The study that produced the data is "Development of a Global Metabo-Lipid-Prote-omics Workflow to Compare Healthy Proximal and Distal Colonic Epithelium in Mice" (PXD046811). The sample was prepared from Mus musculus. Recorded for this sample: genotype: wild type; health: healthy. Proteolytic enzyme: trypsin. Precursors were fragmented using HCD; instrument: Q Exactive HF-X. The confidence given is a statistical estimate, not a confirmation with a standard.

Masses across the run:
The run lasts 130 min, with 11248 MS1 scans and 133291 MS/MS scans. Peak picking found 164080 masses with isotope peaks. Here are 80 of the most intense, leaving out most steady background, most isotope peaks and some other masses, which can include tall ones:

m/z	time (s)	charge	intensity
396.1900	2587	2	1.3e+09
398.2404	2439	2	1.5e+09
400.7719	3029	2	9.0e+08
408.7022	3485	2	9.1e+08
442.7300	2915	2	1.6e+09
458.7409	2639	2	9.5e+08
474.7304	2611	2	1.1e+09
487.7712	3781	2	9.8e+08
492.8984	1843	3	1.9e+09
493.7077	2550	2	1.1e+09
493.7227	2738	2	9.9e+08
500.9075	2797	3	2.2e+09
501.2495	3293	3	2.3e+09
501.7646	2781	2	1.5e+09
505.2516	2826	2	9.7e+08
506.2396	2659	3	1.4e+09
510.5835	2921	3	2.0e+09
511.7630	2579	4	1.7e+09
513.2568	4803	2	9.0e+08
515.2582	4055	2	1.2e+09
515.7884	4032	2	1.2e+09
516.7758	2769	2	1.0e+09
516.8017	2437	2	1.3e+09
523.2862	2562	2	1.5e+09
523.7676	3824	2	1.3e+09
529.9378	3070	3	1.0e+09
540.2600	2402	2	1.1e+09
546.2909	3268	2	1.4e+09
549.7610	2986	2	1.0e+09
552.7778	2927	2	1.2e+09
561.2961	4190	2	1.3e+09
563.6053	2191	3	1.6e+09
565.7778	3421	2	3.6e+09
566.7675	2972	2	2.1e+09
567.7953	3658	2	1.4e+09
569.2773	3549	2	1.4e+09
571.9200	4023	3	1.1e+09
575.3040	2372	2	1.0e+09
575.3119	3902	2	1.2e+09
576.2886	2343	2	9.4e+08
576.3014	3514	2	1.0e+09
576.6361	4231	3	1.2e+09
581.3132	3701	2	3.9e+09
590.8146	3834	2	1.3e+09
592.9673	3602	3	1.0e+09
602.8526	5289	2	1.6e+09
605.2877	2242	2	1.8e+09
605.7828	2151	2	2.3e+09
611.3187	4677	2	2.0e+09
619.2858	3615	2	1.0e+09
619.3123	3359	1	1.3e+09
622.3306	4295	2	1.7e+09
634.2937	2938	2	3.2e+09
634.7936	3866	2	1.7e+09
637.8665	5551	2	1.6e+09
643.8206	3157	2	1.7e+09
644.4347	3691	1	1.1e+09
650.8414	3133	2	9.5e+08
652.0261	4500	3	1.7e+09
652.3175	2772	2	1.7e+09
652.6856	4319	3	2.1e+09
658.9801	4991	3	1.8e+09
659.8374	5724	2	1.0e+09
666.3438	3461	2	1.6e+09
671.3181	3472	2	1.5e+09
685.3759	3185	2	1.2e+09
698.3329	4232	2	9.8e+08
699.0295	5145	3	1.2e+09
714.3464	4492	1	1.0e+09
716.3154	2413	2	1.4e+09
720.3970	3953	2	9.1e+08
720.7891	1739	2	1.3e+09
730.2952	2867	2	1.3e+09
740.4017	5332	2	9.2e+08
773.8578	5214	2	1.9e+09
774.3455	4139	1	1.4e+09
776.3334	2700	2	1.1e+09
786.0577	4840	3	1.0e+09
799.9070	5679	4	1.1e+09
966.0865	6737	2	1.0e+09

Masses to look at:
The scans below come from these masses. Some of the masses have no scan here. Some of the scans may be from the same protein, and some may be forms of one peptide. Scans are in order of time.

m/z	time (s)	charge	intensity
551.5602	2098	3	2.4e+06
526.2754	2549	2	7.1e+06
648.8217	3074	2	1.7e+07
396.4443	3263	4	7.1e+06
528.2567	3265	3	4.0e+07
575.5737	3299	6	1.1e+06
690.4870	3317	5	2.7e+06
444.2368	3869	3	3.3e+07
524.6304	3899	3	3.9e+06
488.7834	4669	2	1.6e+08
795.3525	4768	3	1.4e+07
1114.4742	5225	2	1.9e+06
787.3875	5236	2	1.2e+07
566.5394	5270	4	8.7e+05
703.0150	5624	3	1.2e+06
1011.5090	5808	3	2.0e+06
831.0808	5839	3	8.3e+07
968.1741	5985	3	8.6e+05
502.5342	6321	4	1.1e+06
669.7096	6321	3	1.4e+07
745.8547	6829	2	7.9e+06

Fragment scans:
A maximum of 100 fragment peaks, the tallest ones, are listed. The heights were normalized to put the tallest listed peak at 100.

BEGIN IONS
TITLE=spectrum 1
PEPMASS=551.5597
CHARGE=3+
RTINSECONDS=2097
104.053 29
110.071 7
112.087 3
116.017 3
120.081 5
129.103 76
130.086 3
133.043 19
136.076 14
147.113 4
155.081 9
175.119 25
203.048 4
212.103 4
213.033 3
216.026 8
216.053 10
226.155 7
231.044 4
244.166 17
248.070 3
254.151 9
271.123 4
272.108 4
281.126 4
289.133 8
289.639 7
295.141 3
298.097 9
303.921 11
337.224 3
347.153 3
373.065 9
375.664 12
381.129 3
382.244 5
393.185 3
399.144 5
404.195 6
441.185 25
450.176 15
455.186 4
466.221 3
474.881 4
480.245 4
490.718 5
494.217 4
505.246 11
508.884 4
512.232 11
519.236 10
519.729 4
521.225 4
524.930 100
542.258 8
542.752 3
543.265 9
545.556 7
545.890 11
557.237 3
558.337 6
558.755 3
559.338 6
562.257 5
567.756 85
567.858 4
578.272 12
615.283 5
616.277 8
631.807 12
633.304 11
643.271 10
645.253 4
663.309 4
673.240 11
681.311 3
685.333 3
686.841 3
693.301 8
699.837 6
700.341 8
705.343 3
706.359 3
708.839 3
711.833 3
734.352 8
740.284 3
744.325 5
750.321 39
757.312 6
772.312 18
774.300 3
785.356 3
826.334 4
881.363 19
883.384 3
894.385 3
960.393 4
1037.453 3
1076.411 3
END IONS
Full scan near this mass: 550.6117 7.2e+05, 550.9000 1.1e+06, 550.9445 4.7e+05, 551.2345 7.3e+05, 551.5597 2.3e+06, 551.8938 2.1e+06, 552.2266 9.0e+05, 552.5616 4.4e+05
Call: C[Pyro-carbamidomethyl]SC[Carbamidomethyl]KPGVMGDKC[Carbamidomethyl]DR
Conf.: 0.75
Peak identities: {"104.053": "M immonium", "112.087": "R-NH3 immonium", "116.017": "a1", "133.043": "C(cam) immonium", "155.081": "int. PG", "175.119": "y1", "203.048": "a2", "213.033": "b2-H2O", "226.155": "int. KP", "231.044": "b2", "248.070": "int. SC[Carbamidomethyl]", "254.151": "int. PGV", "281.126": "y4-NH3^2", "289.133": "int. C[Carbamidomethyl]K", "289.639": "y4^2", "347.153": "y5^2", "373.065": "b3-H2O", "375.664": "y6^2", "382.244": "int. KPGV", "441.185": "y7^2", "450.176": "y3", "474.881": "y12^3", "490.718": "y8^2", "545.556": "parent-H2O^3", "545.890": "parent-NH3^3", "557.237": "int. PGVMGD", "558.755": "y10-H2O^2", "567.756": "y10^2", "578.272": "y4", "631.807": "y11^2", "645.253": "a6", "673.240": "b6", "693.301": "y5", "750.321": "y6", "772.312": "b7", "881.363": "y7", "1037.453": "y9"}

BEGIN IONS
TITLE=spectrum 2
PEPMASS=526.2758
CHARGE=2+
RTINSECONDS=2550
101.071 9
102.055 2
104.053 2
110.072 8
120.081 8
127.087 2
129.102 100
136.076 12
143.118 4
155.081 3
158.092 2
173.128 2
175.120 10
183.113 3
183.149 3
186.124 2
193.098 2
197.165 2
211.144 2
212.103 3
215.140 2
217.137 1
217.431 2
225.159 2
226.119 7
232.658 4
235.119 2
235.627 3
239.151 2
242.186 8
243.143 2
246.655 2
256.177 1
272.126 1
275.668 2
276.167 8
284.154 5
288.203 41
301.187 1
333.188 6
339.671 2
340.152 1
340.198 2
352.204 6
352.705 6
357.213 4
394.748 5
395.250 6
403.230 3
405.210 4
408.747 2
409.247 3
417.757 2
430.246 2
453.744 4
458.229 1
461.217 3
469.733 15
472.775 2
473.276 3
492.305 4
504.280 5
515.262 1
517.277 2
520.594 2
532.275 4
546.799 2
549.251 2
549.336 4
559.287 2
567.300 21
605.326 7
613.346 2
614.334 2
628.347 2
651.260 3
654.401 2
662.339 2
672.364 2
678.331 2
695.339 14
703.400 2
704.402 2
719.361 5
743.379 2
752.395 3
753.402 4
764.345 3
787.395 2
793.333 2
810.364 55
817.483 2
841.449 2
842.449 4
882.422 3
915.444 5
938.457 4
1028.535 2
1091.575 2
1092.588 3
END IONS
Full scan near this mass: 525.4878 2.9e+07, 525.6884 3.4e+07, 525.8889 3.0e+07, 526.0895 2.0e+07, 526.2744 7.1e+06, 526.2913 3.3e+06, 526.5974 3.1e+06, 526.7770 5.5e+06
Call: LKDYEDLR
Conf.: 0.99
Peak identities: {"102.055": "E immonium", "136.076": "Y immonium", "158.092": "y1-NH3", "175.120": "y1", "225.159": "b2-NH3", "242.186": "b2", "288.203": "y2", "357.213": "b3", "403.230": "y3", "461.217": "y7-NH3^2", "469.733": "y7^2", "532.275": "y4", "695.339": "y5", "764.345": "b6", "793.333": "y6-NH3", "810.364": "y6", "938.457": "y7"}

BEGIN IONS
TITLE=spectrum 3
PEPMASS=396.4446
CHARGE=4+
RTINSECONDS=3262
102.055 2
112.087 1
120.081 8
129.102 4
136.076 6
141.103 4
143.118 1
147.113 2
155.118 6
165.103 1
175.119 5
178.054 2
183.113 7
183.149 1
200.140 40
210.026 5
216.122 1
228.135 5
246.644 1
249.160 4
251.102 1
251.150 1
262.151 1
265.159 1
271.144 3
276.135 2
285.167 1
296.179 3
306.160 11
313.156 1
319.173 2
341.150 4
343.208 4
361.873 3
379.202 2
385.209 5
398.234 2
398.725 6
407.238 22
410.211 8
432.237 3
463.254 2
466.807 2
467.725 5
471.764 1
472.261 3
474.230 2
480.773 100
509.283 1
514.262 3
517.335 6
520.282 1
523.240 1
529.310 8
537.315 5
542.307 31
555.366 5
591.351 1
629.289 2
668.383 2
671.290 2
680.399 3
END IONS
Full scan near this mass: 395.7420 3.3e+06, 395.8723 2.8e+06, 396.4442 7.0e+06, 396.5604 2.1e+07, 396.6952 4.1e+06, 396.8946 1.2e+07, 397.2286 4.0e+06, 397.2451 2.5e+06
Call: LKDYEDLREDMR
Conf.: 0.90
Peak identities: {"102.055": "E immonium", "112.087": "R-NH3 immonium", "136.076": "Y immonium", "175.119": "y1", "306.160": "y2", "410.211": "y6^2", "467.725": "y7^2", "520.282": "b4", "523.240": "y8-H2O^2", "671.290": "y10^2"}

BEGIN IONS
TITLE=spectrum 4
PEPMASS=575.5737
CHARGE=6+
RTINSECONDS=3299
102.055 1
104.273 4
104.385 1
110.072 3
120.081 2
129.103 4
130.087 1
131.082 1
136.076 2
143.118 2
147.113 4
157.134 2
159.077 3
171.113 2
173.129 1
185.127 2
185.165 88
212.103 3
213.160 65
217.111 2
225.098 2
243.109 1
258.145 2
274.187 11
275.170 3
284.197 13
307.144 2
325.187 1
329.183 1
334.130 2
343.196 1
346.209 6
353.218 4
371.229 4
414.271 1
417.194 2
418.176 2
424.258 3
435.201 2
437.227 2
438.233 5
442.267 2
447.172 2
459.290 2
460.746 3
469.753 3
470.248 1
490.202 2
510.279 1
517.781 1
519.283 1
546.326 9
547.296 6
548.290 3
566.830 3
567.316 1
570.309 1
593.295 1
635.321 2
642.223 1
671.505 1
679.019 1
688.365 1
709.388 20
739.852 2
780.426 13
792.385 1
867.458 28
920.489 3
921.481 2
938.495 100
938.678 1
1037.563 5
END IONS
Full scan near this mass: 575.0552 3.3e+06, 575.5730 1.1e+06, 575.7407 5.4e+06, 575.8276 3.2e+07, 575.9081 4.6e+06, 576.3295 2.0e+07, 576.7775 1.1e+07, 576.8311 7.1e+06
Call: C[Carbamidomethyl]ETNHFGFGPEGC[Carbamidomethyl]KPC[Carbamidomethyl]DC[Carbamidomethyl]HHEGSLSLQC[Carbamidomethyl]K
Conf.: 0.60
Peak identities: {"102.055": "E immonium", "110.072": "H immonium", "120.081": "F immonium", "129.103": "y1-H2O", "130.087": "y1-NH3", "147.113": "y1", "307.144": "y2", "417.194": "y3-H2O", "418.176": "y3-NH3", "435.201": "y3", "548.290": "y4", "635.321": "y5", "642.223": "b5"}
Likely also present: LVASAYSIAQK (2+), giving b2 213.160, y2 275.170, b3 284.197, y3 346.209, b4 371.229, b5 442.267, y4 459.290, y5 546.326, y6 709.388, y7 780.426, y8 867.458, y9 938.495, y10 1037.563

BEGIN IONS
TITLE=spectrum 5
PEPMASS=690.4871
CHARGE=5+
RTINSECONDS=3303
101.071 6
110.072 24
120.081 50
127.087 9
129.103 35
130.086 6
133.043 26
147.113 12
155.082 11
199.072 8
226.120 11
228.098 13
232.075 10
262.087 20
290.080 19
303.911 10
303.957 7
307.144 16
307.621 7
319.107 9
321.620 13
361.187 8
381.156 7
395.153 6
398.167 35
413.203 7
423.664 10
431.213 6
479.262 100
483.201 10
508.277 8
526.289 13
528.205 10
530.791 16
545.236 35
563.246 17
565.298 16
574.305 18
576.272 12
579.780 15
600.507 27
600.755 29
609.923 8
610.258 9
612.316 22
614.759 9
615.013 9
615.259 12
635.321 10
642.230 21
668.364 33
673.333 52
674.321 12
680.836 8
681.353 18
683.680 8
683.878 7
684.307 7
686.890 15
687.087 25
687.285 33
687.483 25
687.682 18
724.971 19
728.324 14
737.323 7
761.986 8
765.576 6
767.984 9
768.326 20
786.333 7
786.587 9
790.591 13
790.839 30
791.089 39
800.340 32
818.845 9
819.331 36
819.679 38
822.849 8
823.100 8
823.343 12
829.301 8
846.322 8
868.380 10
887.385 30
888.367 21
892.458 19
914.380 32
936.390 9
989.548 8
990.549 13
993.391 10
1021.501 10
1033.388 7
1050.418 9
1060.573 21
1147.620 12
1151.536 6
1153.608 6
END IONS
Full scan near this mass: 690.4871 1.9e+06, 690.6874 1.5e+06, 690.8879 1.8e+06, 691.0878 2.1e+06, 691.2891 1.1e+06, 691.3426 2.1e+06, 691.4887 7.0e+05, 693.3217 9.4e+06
Call: C[Carbamidomethyl]ETNHFGFGPEGC[Carbamidomethyl]KPC[Carbamidomethyl]DC[Carbamidomethyl]HHEGSLSLQC[Carbamidomethyl]K
Conf.: 0.99
Peak identities: {"101.071": "Q immonium", "110.072": "H immonium", "120.081": "F immonium", "129.103": "y1-H2O", "130.086": "y1-NH3", "133.043": "a1", "147.113": "y1", "262.087": "a2", "290.080": "b2", "307.144": "y2", "321.620": "b5^2", "395.153": "b6^2", "423.664": "b7^2", "579.780": "y10^2", "609.923": "y15^3", "610.258": "y15^3 13C", "635.321": "y5", "642.230": "b5", "686.890": "parent-H2O^5", "687.087": "parent-NH3^5", "687.285": "parent-NH3^5 13C", "687.483": "parent-NH3^5 13C2", "687.682": "parent-NH3^5 13C3", "724.971": "y18^3", "728.324": "y12^2", "767.984": "y19^3", "800.340": "y20^3", "829.301": "b7-NH3", "846.322": "b7", "868.380": "y22^3", "887.385": "y23^3", "892.458": "y8", "914.380": "y15^2", "936.390": "y24^3", "993.391": "b8", "1021.501": "y9", "1033.388": "b9-NH3", "1050.418": "b9"}

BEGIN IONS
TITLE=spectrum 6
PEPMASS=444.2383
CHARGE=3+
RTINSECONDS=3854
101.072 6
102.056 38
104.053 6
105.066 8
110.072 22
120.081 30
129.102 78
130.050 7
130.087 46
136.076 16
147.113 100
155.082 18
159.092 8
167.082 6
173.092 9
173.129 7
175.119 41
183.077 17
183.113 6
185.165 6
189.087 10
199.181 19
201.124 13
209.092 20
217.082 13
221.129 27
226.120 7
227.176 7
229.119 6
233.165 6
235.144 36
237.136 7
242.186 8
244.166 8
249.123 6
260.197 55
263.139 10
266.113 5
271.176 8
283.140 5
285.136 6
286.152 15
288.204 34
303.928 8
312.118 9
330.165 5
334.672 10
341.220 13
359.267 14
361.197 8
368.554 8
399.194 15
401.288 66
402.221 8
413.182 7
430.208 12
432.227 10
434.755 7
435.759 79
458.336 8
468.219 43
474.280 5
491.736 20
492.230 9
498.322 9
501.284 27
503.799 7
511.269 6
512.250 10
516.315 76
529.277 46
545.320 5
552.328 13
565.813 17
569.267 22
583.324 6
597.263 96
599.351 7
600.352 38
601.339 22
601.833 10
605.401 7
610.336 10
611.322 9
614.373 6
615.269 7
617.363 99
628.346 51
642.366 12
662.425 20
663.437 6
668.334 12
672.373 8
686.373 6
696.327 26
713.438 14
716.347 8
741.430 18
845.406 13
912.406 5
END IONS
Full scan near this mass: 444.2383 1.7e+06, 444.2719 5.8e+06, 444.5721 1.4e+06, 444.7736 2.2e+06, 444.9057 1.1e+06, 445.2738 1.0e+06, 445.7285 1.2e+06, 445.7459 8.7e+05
Call: EAEREVTDLLR
Conf.: 0.99
Peak identities: {"102.056": "a1", "173.092": "a2", "175.119": "y1", "183.077": "b2-H2O", "271.176": "y2-NH3", "288.204": "y2", "312.118": "b3-H2O", "330.165": "int. EVT", "399.194": "b7-H2O^2", "401.288": "y3", "468.219": "b4-H2O", "516.315": "y4", "565.813": "y9^2", "597.263": "b5-H2O", "599.351": "y5-H2O", "615.269": "b5", "617.363": "y5", "696.327": "b6-H2O", "912.406": "b8-H2O"}

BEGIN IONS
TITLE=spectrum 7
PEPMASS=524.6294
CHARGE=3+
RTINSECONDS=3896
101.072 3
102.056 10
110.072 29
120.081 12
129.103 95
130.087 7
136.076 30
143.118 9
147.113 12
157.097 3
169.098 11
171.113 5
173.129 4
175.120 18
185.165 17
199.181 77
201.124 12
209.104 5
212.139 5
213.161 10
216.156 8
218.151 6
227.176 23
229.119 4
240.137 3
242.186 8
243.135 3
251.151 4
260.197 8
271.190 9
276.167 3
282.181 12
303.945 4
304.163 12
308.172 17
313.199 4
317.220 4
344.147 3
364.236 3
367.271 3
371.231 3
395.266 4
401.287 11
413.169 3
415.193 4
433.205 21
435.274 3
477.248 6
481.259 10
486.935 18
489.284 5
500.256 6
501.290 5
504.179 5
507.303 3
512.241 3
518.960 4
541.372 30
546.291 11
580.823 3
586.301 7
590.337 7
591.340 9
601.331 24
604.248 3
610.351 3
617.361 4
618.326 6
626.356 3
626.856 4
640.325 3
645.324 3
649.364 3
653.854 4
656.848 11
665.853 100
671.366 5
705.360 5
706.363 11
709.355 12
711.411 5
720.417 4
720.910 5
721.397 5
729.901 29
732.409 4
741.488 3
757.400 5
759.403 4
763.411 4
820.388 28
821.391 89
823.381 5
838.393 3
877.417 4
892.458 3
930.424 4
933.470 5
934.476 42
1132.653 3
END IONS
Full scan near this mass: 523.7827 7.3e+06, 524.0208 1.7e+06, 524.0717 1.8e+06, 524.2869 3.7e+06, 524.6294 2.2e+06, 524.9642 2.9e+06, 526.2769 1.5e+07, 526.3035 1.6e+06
Against scan 6, this peptide measures about 241.17 Da heavier. Shared peaks include that scan's y1, y3 and y5.
Call: LKEAEREVTDLLR
Conf.: 0.99
Peak identities: {"102.056": "E immonium", "175.120": "y1", "242.186": "b2", "371.231": "b3", "401.287": "y3", "486.935": "y12^3", "501.290": "y8^2", "518.960": "parent-NH3^3", "586.301": "b10^2", "601.331": "y10^2", "617.361": "y5", "656.848": "y11-H2O^2", "665.853": "y11^2", "729.901": "y12^2"}
Likely also present: ILDDIC[Carbamidomethyl]VAK (2+), giving y1 147.113, y2 218.151, b2 227.176, y3 317.220, y4 477.248, y5 590.337, y6 705.360, y7 820.388, y8 933.470

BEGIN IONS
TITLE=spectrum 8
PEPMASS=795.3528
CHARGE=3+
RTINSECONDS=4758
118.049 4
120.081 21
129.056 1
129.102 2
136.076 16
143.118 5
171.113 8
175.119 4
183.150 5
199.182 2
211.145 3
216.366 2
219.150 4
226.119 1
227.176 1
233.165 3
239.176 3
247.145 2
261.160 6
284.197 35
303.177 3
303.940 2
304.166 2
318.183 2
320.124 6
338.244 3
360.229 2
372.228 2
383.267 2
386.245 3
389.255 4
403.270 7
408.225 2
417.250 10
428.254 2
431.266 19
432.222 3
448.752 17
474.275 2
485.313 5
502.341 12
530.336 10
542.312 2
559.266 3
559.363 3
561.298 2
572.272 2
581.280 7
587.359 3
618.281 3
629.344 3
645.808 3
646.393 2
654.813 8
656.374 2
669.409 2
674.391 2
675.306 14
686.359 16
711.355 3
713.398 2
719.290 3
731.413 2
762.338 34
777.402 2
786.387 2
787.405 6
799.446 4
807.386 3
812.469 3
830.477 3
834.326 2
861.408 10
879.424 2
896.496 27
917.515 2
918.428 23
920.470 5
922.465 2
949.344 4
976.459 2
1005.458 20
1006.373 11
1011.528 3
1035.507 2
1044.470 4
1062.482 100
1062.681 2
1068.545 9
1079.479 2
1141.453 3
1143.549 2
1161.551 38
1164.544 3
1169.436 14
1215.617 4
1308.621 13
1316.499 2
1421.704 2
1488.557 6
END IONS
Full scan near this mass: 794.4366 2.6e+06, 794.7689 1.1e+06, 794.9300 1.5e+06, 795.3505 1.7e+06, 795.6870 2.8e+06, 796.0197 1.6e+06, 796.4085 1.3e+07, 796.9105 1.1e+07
Call: RC[Carbamidomethyl]ELC[Carbamidomethyl]DDGYFGDPLGSNGPVR
Conf.: 0.99
Peak identities: {"120.081": "F immonium", "136.076": "Y immonium", "175.119": "y1", "320.124": "int. FGD", "448.752": "y9^2", "542.312": "y5", "559.266": "b4", "629.344": "y6", "686.359": "y7", "719.290": "b5", "799.446": "y8", "834.326": "b6", "896.496": "y9", "949.344": "b7", "1006.373": "b8", "1011.528": "y10", "1068.545": "y11", "1169.436": "b9", "1215.617": "y12", "1316.499": "b10", "1488.557": "b12"}

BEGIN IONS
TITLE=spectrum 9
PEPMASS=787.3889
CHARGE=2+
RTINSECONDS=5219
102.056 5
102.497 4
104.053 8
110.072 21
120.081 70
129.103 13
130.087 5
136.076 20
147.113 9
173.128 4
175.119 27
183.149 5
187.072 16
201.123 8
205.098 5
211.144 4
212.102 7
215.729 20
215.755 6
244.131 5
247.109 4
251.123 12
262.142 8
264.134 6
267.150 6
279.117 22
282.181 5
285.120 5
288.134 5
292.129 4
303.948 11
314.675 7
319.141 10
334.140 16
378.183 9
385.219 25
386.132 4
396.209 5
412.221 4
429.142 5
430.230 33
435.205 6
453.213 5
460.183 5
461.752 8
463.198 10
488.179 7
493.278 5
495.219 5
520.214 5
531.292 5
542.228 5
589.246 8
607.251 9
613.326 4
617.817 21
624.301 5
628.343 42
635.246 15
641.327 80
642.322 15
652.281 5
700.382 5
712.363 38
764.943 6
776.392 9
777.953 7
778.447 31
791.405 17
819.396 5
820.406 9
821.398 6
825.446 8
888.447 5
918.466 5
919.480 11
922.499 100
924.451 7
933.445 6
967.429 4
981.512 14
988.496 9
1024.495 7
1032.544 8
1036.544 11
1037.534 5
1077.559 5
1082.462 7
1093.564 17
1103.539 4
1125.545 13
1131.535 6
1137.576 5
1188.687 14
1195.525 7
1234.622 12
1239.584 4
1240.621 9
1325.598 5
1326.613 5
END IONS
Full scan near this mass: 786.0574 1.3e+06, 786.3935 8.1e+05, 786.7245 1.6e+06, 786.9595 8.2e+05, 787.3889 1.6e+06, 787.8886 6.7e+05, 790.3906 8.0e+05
Call: EGFFGNPLAPNPADK
Conf.: 0.99
Peak identities: {"102.056": "a1", "120.081": "F immonium", "129.103": "y1-H2O", "130.087": "y1-NH3", "147.113": "y1", "183.149": "int. PL-CO", "187.072": "b2", "205.098": "int. GF", "211.144": "int. PL", "212.102": "int. NP", "244.131": "y2-H2O", "262.142": "y2", "282.181": "int. PLA", "319.141": "int. FGN", "334.140": "b3", "412.221": "y4-H2O", "430.230": "y4", "461.752": "y9^2", "463.198": "b4-H2O", "493.278": "int. PLAPN", "495.219": "int. PNPAD", "520.214": "b5-H2O", "624.301": "y6-NH3", "635.246": "b6-NH3", "641.327": "y6", "712.363": "y7", "825.446": "y8", "922.499": "y9", "933.445": "b9", "1036.544": "y10", "1093.564": "y11", "1240.621": "y12"}

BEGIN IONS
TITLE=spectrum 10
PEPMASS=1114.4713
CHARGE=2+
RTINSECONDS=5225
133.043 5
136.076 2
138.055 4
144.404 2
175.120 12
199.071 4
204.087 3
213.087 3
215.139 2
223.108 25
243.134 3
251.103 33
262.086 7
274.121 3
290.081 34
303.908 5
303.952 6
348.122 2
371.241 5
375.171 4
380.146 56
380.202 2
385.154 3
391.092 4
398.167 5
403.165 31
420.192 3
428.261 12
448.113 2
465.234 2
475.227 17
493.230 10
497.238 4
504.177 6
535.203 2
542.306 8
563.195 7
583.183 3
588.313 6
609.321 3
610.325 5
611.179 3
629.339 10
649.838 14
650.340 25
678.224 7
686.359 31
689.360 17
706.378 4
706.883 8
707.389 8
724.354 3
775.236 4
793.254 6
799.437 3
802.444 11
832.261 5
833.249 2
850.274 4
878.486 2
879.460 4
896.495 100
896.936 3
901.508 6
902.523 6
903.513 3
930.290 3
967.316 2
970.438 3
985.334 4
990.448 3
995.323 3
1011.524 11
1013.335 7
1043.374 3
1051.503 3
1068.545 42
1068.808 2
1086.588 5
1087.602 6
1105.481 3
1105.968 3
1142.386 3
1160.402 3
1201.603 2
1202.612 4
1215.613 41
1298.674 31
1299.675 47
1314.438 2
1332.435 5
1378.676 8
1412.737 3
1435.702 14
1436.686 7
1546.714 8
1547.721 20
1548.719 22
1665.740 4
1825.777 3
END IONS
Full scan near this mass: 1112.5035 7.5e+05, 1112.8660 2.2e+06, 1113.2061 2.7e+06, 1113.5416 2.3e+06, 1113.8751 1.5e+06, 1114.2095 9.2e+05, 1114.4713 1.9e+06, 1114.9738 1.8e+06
Against scan 8, the neutral mass is about 156.11 Da lighter. The peaks in common include that scan's y5, y6, y7, y8, y9, y10, y11 and y12. Shifted by that mass: scan 8's b4 to 403.165 (b3 here), b5 to 563.195 (b4 here), b6 to 678.224 (b5 here), b7 to 793.254 (b6 here), b8 to 850.274 (b7 here).
Call: C[Carbamidomethyl]ELC[Carbamidomethyl]DDGYFGDPLGSNGPVR
Conf.: 0.99
Peak identities: {"133.043": "a1", "136.076": "Y immonium", "175.120": "y1", "213.087": "int. DP", "215.139": "int. EL-CO", "243.134": "int. EL", "262.086": "a2", "274.121": "int. LC[Carbamidomethyl]", "290.081": "b2", "371.241": "y3", "375.171": "a3", "385.154": "b3-H2O", "391.092": "int. C[Carbamidomethyl]DD", "403.165": "b3", "428.261": "y4", "448.113": "int. C[Carbamidomethyl]DDG", "504.177": "int. LC[Carbamidomethyl]DD", "535.203": "a4", "542.306": "y5", "563.195": "b4", "629.339": "y6", "678.224": "b5", "686.359": "y7", "775.236": "b6-H2O", "793.254": "b6", "799.437": "y8", "832.261": "b7-H2O", "850.274": "b7", "878.486": "y9-H2O", "879.460": "y9-NH3", "896.495": "y9", "985.334": "a8", "995.323": "b8-H2O", "1011.524": "y10", "1013.335": "b8", "1068.545": "y11", "1105.481": "parent-H2O^2", "1105.968": "parent-NH3^2", "1142.386": "b9-H2O", "1160.402": "b9", "1215.613": "y12", "1314.438": "b11-H2O", "1332.435": "b11", "1378.676": "y13", "1435.702": "y14", "1665.740": "y16", "1825.777": "y17"}

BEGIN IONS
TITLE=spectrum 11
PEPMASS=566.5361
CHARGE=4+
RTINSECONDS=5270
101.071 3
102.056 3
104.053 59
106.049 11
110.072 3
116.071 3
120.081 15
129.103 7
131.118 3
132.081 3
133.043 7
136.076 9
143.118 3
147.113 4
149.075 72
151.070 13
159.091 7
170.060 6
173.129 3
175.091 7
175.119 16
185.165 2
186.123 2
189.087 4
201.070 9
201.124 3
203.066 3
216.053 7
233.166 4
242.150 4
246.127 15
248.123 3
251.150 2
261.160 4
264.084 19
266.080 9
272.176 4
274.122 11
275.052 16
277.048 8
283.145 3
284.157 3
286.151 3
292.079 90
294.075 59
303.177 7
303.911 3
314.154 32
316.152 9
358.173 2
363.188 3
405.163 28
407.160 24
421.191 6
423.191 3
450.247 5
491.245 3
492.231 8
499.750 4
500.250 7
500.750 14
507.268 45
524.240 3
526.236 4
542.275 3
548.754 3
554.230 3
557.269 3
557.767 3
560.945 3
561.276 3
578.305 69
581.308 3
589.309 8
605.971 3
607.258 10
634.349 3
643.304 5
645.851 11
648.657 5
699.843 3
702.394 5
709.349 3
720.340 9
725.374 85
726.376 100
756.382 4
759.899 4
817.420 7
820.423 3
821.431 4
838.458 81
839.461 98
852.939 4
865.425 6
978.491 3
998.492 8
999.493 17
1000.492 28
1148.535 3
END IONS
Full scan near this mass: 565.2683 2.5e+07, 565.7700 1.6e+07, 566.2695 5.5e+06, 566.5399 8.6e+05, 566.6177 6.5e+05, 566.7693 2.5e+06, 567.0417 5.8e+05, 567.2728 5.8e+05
Call: STLQEAN[Deamidated]DILNNLKDFDRR
Conf.: 0.85
Peak identities: {"101.071": "Q immonium", "102.056": "E immonium", "120.081": "F immonium", "175.119": "y1", "189.087": "b2", "284.157": "b3-H2O", "491.245": "y16^4", "589.309": "y9^2", "645.851": "y10^2", "702.394": "y11^2", "759.899": "y12^2", "817.420": "y13^2", "852.939": "y14^2"}

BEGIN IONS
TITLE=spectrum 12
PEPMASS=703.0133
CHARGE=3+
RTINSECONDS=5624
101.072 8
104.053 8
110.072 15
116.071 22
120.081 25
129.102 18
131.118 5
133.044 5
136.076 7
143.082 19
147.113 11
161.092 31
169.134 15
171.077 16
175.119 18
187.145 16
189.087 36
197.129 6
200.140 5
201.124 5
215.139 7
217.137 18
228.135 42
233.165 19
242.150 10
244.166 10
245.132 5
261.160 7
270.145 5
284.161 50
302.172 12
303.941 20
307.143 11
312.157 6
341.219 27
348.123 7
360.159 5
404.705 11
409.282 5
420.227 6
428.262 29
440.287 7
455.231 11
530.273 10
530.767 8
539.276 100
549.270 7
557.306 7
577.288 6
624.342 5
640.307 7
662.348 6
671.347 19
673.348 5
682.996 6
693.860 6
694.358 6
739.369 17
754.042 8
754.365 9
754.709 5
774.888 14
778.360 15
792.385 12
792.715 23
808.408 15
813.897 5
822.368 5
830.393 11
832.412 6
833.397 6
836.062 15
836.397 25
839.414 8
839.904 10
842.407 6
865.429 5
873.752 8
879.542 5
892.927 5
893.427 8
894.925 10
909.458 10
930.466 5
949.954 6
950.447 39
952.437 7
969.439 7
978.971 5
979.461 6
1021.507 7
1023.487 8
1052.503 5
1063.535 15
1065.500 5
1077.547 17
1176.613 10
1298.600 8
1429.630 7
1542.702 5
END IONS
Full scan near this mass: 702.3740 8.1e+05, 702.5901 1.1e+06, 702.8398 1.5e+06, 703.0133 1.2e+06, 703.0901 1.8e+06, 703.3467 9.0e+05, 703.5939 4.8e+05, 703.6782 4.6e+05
Compared with scan 11, the neutral mass is about 156.10 Da lighter. Shared peaks include scan 11's b2 and y1. Shifted by that mass, divided by the ion's charge: scan 11's y11^2 to 624.342 (y10^2 here), y13^2 to 739.369 (y12^2 here), y14^2 to 774.888 (y13^2 here).
Call: STLQEAN[Deamidated]DILNNLKDFDR
Conf.: 0.95
Peak identities: {"101.072": "Q immonium", "120.081": "F immonium", "161.092": "a2", "171.077": "b2-H2O", "175.119": "y1", "189.087": "b2", "284.161": "b3-H2O", "302.172": "b3", "341.219": "int. ILN", "624.342": "y10^2", "673.348": "y11-NH3^2", "739.369": "y12^2", "774.888": "y13^2", "839.414": "y14^2", "894.925": "y15-NH3^2", "909.458": "b16^2", "1021.507": "y8"}

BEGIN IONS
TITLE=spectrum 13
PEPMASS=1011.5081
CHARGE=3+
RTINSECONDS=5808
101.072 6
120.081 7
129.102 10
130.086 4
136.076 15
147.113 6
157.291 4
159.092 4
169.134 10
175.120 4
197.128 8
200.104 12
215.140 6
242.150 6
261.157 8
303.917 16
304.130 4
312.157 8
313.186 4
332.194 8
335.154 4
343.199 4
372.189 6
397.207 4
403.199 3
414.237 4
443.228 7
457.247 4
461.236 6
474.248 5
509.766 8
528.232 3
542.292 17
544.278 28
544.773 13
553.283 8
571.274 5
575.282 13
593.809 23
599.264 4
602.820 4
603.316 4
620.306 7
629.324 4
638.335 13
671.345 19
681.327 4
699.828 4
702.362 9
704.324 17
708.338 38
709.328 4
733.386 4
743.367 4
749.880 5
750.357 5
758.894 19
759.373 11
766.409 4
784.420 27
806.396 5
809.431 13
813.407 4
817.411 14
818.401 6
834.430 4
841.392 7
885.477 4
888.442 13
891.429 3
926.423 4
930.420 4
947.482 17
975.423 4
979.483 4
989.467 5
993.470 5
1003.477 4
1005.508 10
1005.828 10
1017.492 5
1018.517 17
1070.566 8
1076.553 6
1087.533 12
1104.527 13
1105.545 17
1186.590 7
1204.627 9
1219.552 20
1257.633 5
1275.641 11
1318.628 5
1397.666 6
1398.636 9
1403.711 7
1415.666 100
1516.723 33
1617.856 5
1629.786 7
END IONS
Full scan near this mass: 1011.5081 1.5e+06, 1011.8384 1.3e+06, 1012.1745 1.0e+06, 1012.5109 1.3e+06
Call: AGDKAVEIYASVAQLTPVDSEALENEANK
Conf.: 0.99
Peak identities: {"101.072": "a2", "129.102": "y1-H2O", "130.086": "y1-NH3", "136.076": "Y immonium", "147.113": "y1", "169.134": "int. PV-CO", "197.128": "int. PV", "200.104": "int. AQ", "215.140": "int. LT", "242.150": "int. QL", "261.157": "y2", "312.157": "int. PVD", "313.186": "int. AQL", "332.194": "y3", "343.199": "int. QLT", "372.189": "b4", "414.237": "int. DKAV", "443.228": "b5", "461.236": "y4", "474.248": "b9^2", "509.766": "b10^2", "528.232": "int. PVDSE", "542.292": "b6", "544.278": "b11-H2O^2", "544.773": "b11-NH3^2", "553.283": "b11^2", "575.282": "y5", "593.809": "b12-H2O^2", "602.820": "b12^2", "629.324": "b13-H2O^2", "638.335": "b13^2", "671.345": "b7", "699.828": "y13-NH3^2", "702.362": "b14^2", "704.324": "y6", "708.338": "y13^2", "750.357": "y14-NH3^2", "758.894": "b15^2", "766.409": "b8-H2O", "784.420": "b8", "806.396": "y15-H2O^2", "809.431": "b16^2", "817.411": "y7", "888.442": "y8", "947.482": "b9", "1005.508": "parent-H2O^3", "1005.828": "parent-NH3^3", "1017.492": "y9", "1018.517": "b10", "1087.533": "b11-H2O", "1104.527": "y10", "1105.545": "b11", "1204.627": "b12", "1219.552": "y11", "1257.633": "b13-H2O", "1275.641": "b13", "1318.628": "y12", "1397.666": "y13-H2O", "1398.636": "y13-NH3", "1403.711": "b14", "1415.666": "y13", "1516.723": "y14", "1617.856": "b16", "1629.786": "y15"}

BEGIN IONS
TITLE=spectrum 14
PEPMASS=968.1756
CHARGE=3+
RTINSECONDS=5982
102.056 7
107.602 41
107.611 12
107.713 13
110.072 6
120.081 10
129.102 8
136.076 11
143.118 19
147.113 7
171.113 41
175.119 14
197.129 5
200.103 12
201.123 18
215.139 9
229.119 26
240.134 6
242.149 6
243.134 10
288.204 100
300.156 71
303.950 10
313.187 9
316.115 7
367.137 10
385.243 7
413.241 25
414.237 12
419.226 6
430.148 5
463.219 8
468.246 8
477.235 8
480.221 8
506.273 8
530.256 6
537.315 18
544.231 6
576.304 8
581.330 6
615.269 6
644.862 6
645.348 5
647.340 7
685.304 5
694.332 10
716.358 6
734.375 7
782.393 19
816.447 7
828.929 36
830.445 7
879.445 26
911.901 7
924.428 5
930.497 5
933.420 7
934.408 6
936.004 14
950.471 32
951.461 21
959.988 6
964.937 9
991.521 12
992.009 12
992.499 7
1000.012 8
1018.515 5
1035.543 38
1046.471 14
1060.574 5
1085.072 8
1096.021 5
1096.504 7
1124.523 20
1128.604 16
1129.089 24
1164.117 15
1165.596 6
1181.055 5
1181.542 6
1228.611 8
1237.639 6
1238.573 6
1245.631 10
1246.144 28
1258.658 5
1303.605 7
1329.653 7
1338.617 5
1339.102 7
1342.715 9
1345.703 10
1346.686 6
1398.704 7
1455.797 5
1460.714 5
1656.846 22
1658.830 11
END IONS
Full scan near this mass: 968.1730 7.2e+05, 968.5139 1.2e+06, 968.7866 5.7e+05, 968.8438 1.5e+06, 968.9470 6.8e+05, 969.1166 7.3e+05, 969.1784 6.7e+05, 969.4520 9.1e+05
Call: AVEIYASVAQLTPVDSEALENEANKIK
Conf.: 0.99
Peak identities: {"102.056": "E immonium", "129.102": "y1-H2O", "136.076": "Y immonium", "143.118": "a2", "147.113": "y1", "171.113": "b2", "300.156": "b3", "313.187": "int. AQL", "385.243": "a4", "413.241": "b4", "414.237": "int. AQLT", "477.235": "int. EIYA", "576.304": "b5", "647.340": "b6", "716.358": "b7-H2O", "734.375": "b7", "816.447": "y7", "828.929": "y15^2", "879.445": "y16^2", "936.004": "y17^2", "991.521": "y18-NH3^2", "1000.012": "y18^2", "1035.543": "y19^2", "1085.072": "y20^2", "1128.604": "y21^2", "1164.117": "y22^2", "1245.631": "y23^2", "1258.658": "y11", "1345.703": "y12", "1460.714": "y13", "1656.846": "y15"}

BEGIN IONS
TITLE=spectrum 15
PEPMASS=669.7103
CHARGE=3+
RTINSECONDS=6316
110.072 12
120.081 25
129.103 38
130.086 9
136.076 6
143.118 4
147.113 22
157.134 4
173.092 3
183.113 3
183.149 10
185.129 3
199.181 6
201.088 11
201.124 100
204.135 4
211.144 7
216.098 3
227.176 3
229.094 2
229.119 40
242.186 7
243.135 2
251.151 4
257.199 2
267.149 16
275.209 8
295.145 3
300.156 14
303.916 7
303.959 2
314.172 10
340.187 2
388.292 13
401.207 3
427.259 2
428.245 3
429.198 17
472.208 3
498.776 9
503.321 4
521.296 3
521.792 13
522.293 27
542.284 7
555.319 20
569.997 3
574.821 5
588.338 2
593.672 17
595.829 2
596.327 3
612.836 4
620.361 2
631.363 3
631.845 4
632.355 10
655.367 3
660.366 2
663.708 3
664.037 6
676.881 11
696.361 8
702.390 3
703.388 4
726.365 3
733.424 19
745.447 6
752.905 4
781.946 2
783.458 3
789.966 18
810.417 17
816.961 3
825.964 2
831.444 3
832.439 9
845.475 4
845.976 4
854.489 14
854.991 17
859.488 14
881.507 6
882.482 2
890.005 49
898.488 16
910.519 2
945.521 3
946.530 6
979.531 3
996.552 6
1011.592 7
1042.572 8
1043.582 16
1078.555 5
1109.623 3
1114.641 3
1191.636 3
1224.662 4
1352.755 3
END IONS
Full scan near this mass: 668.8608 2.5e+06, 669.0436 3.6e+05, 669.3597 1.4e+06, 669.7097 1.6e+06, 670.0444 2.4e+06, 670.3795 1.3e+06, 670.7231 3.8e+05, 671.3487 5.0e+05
Call: DIAEIIKDIHNLEDIKK
Conf.: 0.99
Peak identities: {"110.072": "H immonium", "129.103": "y1-H2O", "130.086": "y1-NH3", "147.113": "y1", "157.134": "int. IA-CO", "173.092": "int. AE-CO", "185.129": "int. IA", "199.181": "int. II-CO", "201.088": "int. AE", "201.124": "a2", "227.176": "int. II", "229.119": "b2", "242.186": "int. IK", "243.135": "int. EI", "251.151": "int. IH", "257.199": "y2-H2O", "275.209": "y2", "300.156": "b3", "314.172": "int. IAE", "388.292": "y3", "401.207": "a4", "427.259": "int. IAEI", "429.198": "b4", "472.208": "int. NLED", "498.776": "y8^2", "503.321": "y4", "542.284": "b5", "555.319": "y9^2", "569.997": "y14^3", "574.821": "b10^2", "593.672": "y15^3", "612.836": "y10^2", "631.363": "y16^3", "631.845": "b11^2", "632.355": "y5", "655.367": "b6", "663.708": "parent-H2O^3", "664.037": "parent-NH3^3", "676.881": "y11^2", "733.424": "y12^2", "745.447": "y6", "752.905": "b13^2", "783.458": "b7", "789.966": "y13^2", "810.417": "b14^2", "845.475": "y14-H2O^2", "845.976": "y14-NH3^2", "854.489": "y14^2", "854.991": "y14^2 13C", "859.488": "y7", "890.005": "y15^2", "898.488": "b8", "979.531": "y8-NH3", "996.552": "y8", "1109.623": "y9", "1224.662": "y10", "1352.755": "y11"}

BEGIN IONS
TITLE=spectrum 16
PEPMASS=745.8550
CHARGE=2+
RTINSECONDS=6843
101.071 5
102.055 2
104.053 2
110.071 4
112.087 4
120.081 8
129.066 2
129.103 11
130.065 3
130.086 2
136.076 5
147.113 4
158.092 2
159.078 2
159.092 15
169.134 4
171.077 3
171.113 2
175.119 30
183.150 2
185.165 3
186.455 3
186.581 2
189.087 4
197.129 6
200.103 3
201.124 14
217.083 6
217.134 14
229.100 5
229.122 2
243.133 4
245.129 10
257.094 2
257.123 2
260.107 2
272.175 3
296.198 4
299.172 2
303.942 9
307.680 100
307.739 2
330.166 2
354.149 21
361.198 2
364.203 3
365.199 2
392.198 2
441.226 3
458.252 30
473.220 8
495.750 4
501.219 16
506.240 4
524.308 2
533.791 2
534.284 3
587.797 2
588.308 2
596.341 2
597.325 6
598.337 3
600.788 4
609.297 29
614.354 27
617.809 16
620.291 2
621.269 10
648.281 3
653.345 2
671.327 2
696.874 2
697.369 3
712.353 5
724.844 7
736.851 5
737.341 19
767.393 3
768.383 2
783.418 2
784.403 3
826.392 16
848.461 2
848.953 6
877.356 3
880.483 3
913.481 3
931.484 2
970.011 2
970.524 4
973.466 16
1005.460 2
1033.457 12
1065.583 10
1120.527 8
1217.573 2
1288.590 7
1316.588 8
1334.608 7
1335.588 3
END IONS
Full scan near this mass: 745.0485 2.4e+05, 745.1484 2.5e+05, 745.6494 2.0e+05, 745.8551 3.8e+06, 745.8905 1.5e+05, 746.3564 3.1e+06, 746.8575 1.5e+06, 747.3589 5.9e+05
Call: C[Pyro-carbamidomethyl]LPFFNDRPWR
Conf.: 0.75
Peak identities: {"112.087": "R-NH3 immonium", "120.081": "F immonium", "158.092": "y1-NH3", "159.092": "W immonium", "175.119": "y1", "217.134": "int. PF-CO", "229.100": "a2", "245.129": "int. PF", "257.094": "b2", "354.149": "b3", "361.198": "y2", "392.198": "int. PFF", "441.226": "y3-NH3", "458.252": "y3", "473.220": "a4", "495.750": "y7^2", "501.219": "b4", "506.240": "int. PFFN", "596.341": "y4-H2O", "597.325": "y4-NH3", "609.297": "y9-NH3^2", "614.354": "y4", "617.809": "y9^2", "620.291": "a5", "621.269": "int. PFFND", "648.281": "b5", "712.353": "y5-NH3", "736.851": "parent-H2O^2", "737.341": "parent-NH3^2", "826.392": "y6-NH3", "877.356": "b7", "973.466": "y7-NH3", "1005.460": "a8", "1033.457": "b8", "1120.527": "y8-NH3", "1288.590": "a10", "1316.588": "b10"}

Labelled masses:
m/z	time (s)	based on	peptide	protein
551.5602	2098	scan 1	C[Pyro-carbamidomethyl]SC[Carbamidomethyl]KPGVMGDKC[Carbamidomethyl]DR (uncertain)	Lamc1, if the peptide is right
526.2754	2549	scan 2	LKDYEDLR	Lamc1
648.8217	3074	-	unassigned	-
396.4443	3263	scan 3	LKDYEDLREDMR	Lamc1
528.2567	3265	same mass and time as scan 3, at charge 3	LKDYEDLREDMR	Lamc1
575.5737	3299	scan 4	C[Carbamidomethyl]ETNHFGFGPEGC[Carbamidomethyl]KPC[Carbamidomethyl]DC[Carbamidomethyl]HHEGSLSLQC[Carbamidomethyl]K (uncertain)	Lamc1, if the peptide is right
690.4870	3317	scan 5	C[Carbamidomethyl]ETNHFGFGPEGC[Carbamidomethyl]KPC[Carbamidomethyl]DC[Carbamidomethyl]HHEGSLSLQC[Carbamidomethyl]K	Lamc1
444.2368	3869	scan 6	EAEREVTDLLR	Lamc1
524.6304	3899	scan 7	LKEAEREVTDLLR	Lamc1
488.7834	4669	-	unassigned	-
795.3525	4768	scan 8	RC[Carbamidomethyl]ELC[Carbamidomethyl]DDGYFGDPLGSNGPVR	Lamc1
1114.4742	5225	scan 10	C[Carbamidomethyl]ELC[Carbamidomethyl]DDGYFGDPLGSNGPVR	Lamc1
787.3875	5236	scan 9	EGFFGNPLAPNPADK	Lamc1
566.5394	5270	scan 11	STLQEAN[Deamidated]DILNNLKDFDRR	Lamc1
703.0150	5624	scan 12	STLQEAN[Deamidated]DILNNLKDFDR	Lamc1
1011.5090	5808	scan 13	AGDKAVEIYASVAQLTPVDSEALENEANK	Lamc1
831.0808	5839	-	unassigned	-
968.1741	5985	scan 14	AVEIYASVAQLTPVDSEALENEANKIK	Lamc1
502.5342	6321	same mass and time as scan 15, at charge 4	DIAEIIKDIHNLEDIKK	Lamc1
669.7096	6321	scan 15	DIAEIIKDIHNLEDIKK	Lamc1
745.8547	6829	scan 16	C[Pyro-carbamidomethyl]LPFFNDRPWR (uncertain)	Lamc1, if the peptide is right

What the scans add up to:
- Scans 2, 3, 5, 6, 7, 8, 9, 10, 11, 12, 13, 14 and 15: 13 peptides of Laminin subunit gamma-1 (Lamc1, P02468). These scans cover residues 801-821, 864-878, 966-994, 1073-1085, 1258-1288, 1302-1313, 1356-1374 and 1576-1592 of its 1607 residues. Scans 1, 4 and 16 may belong here too.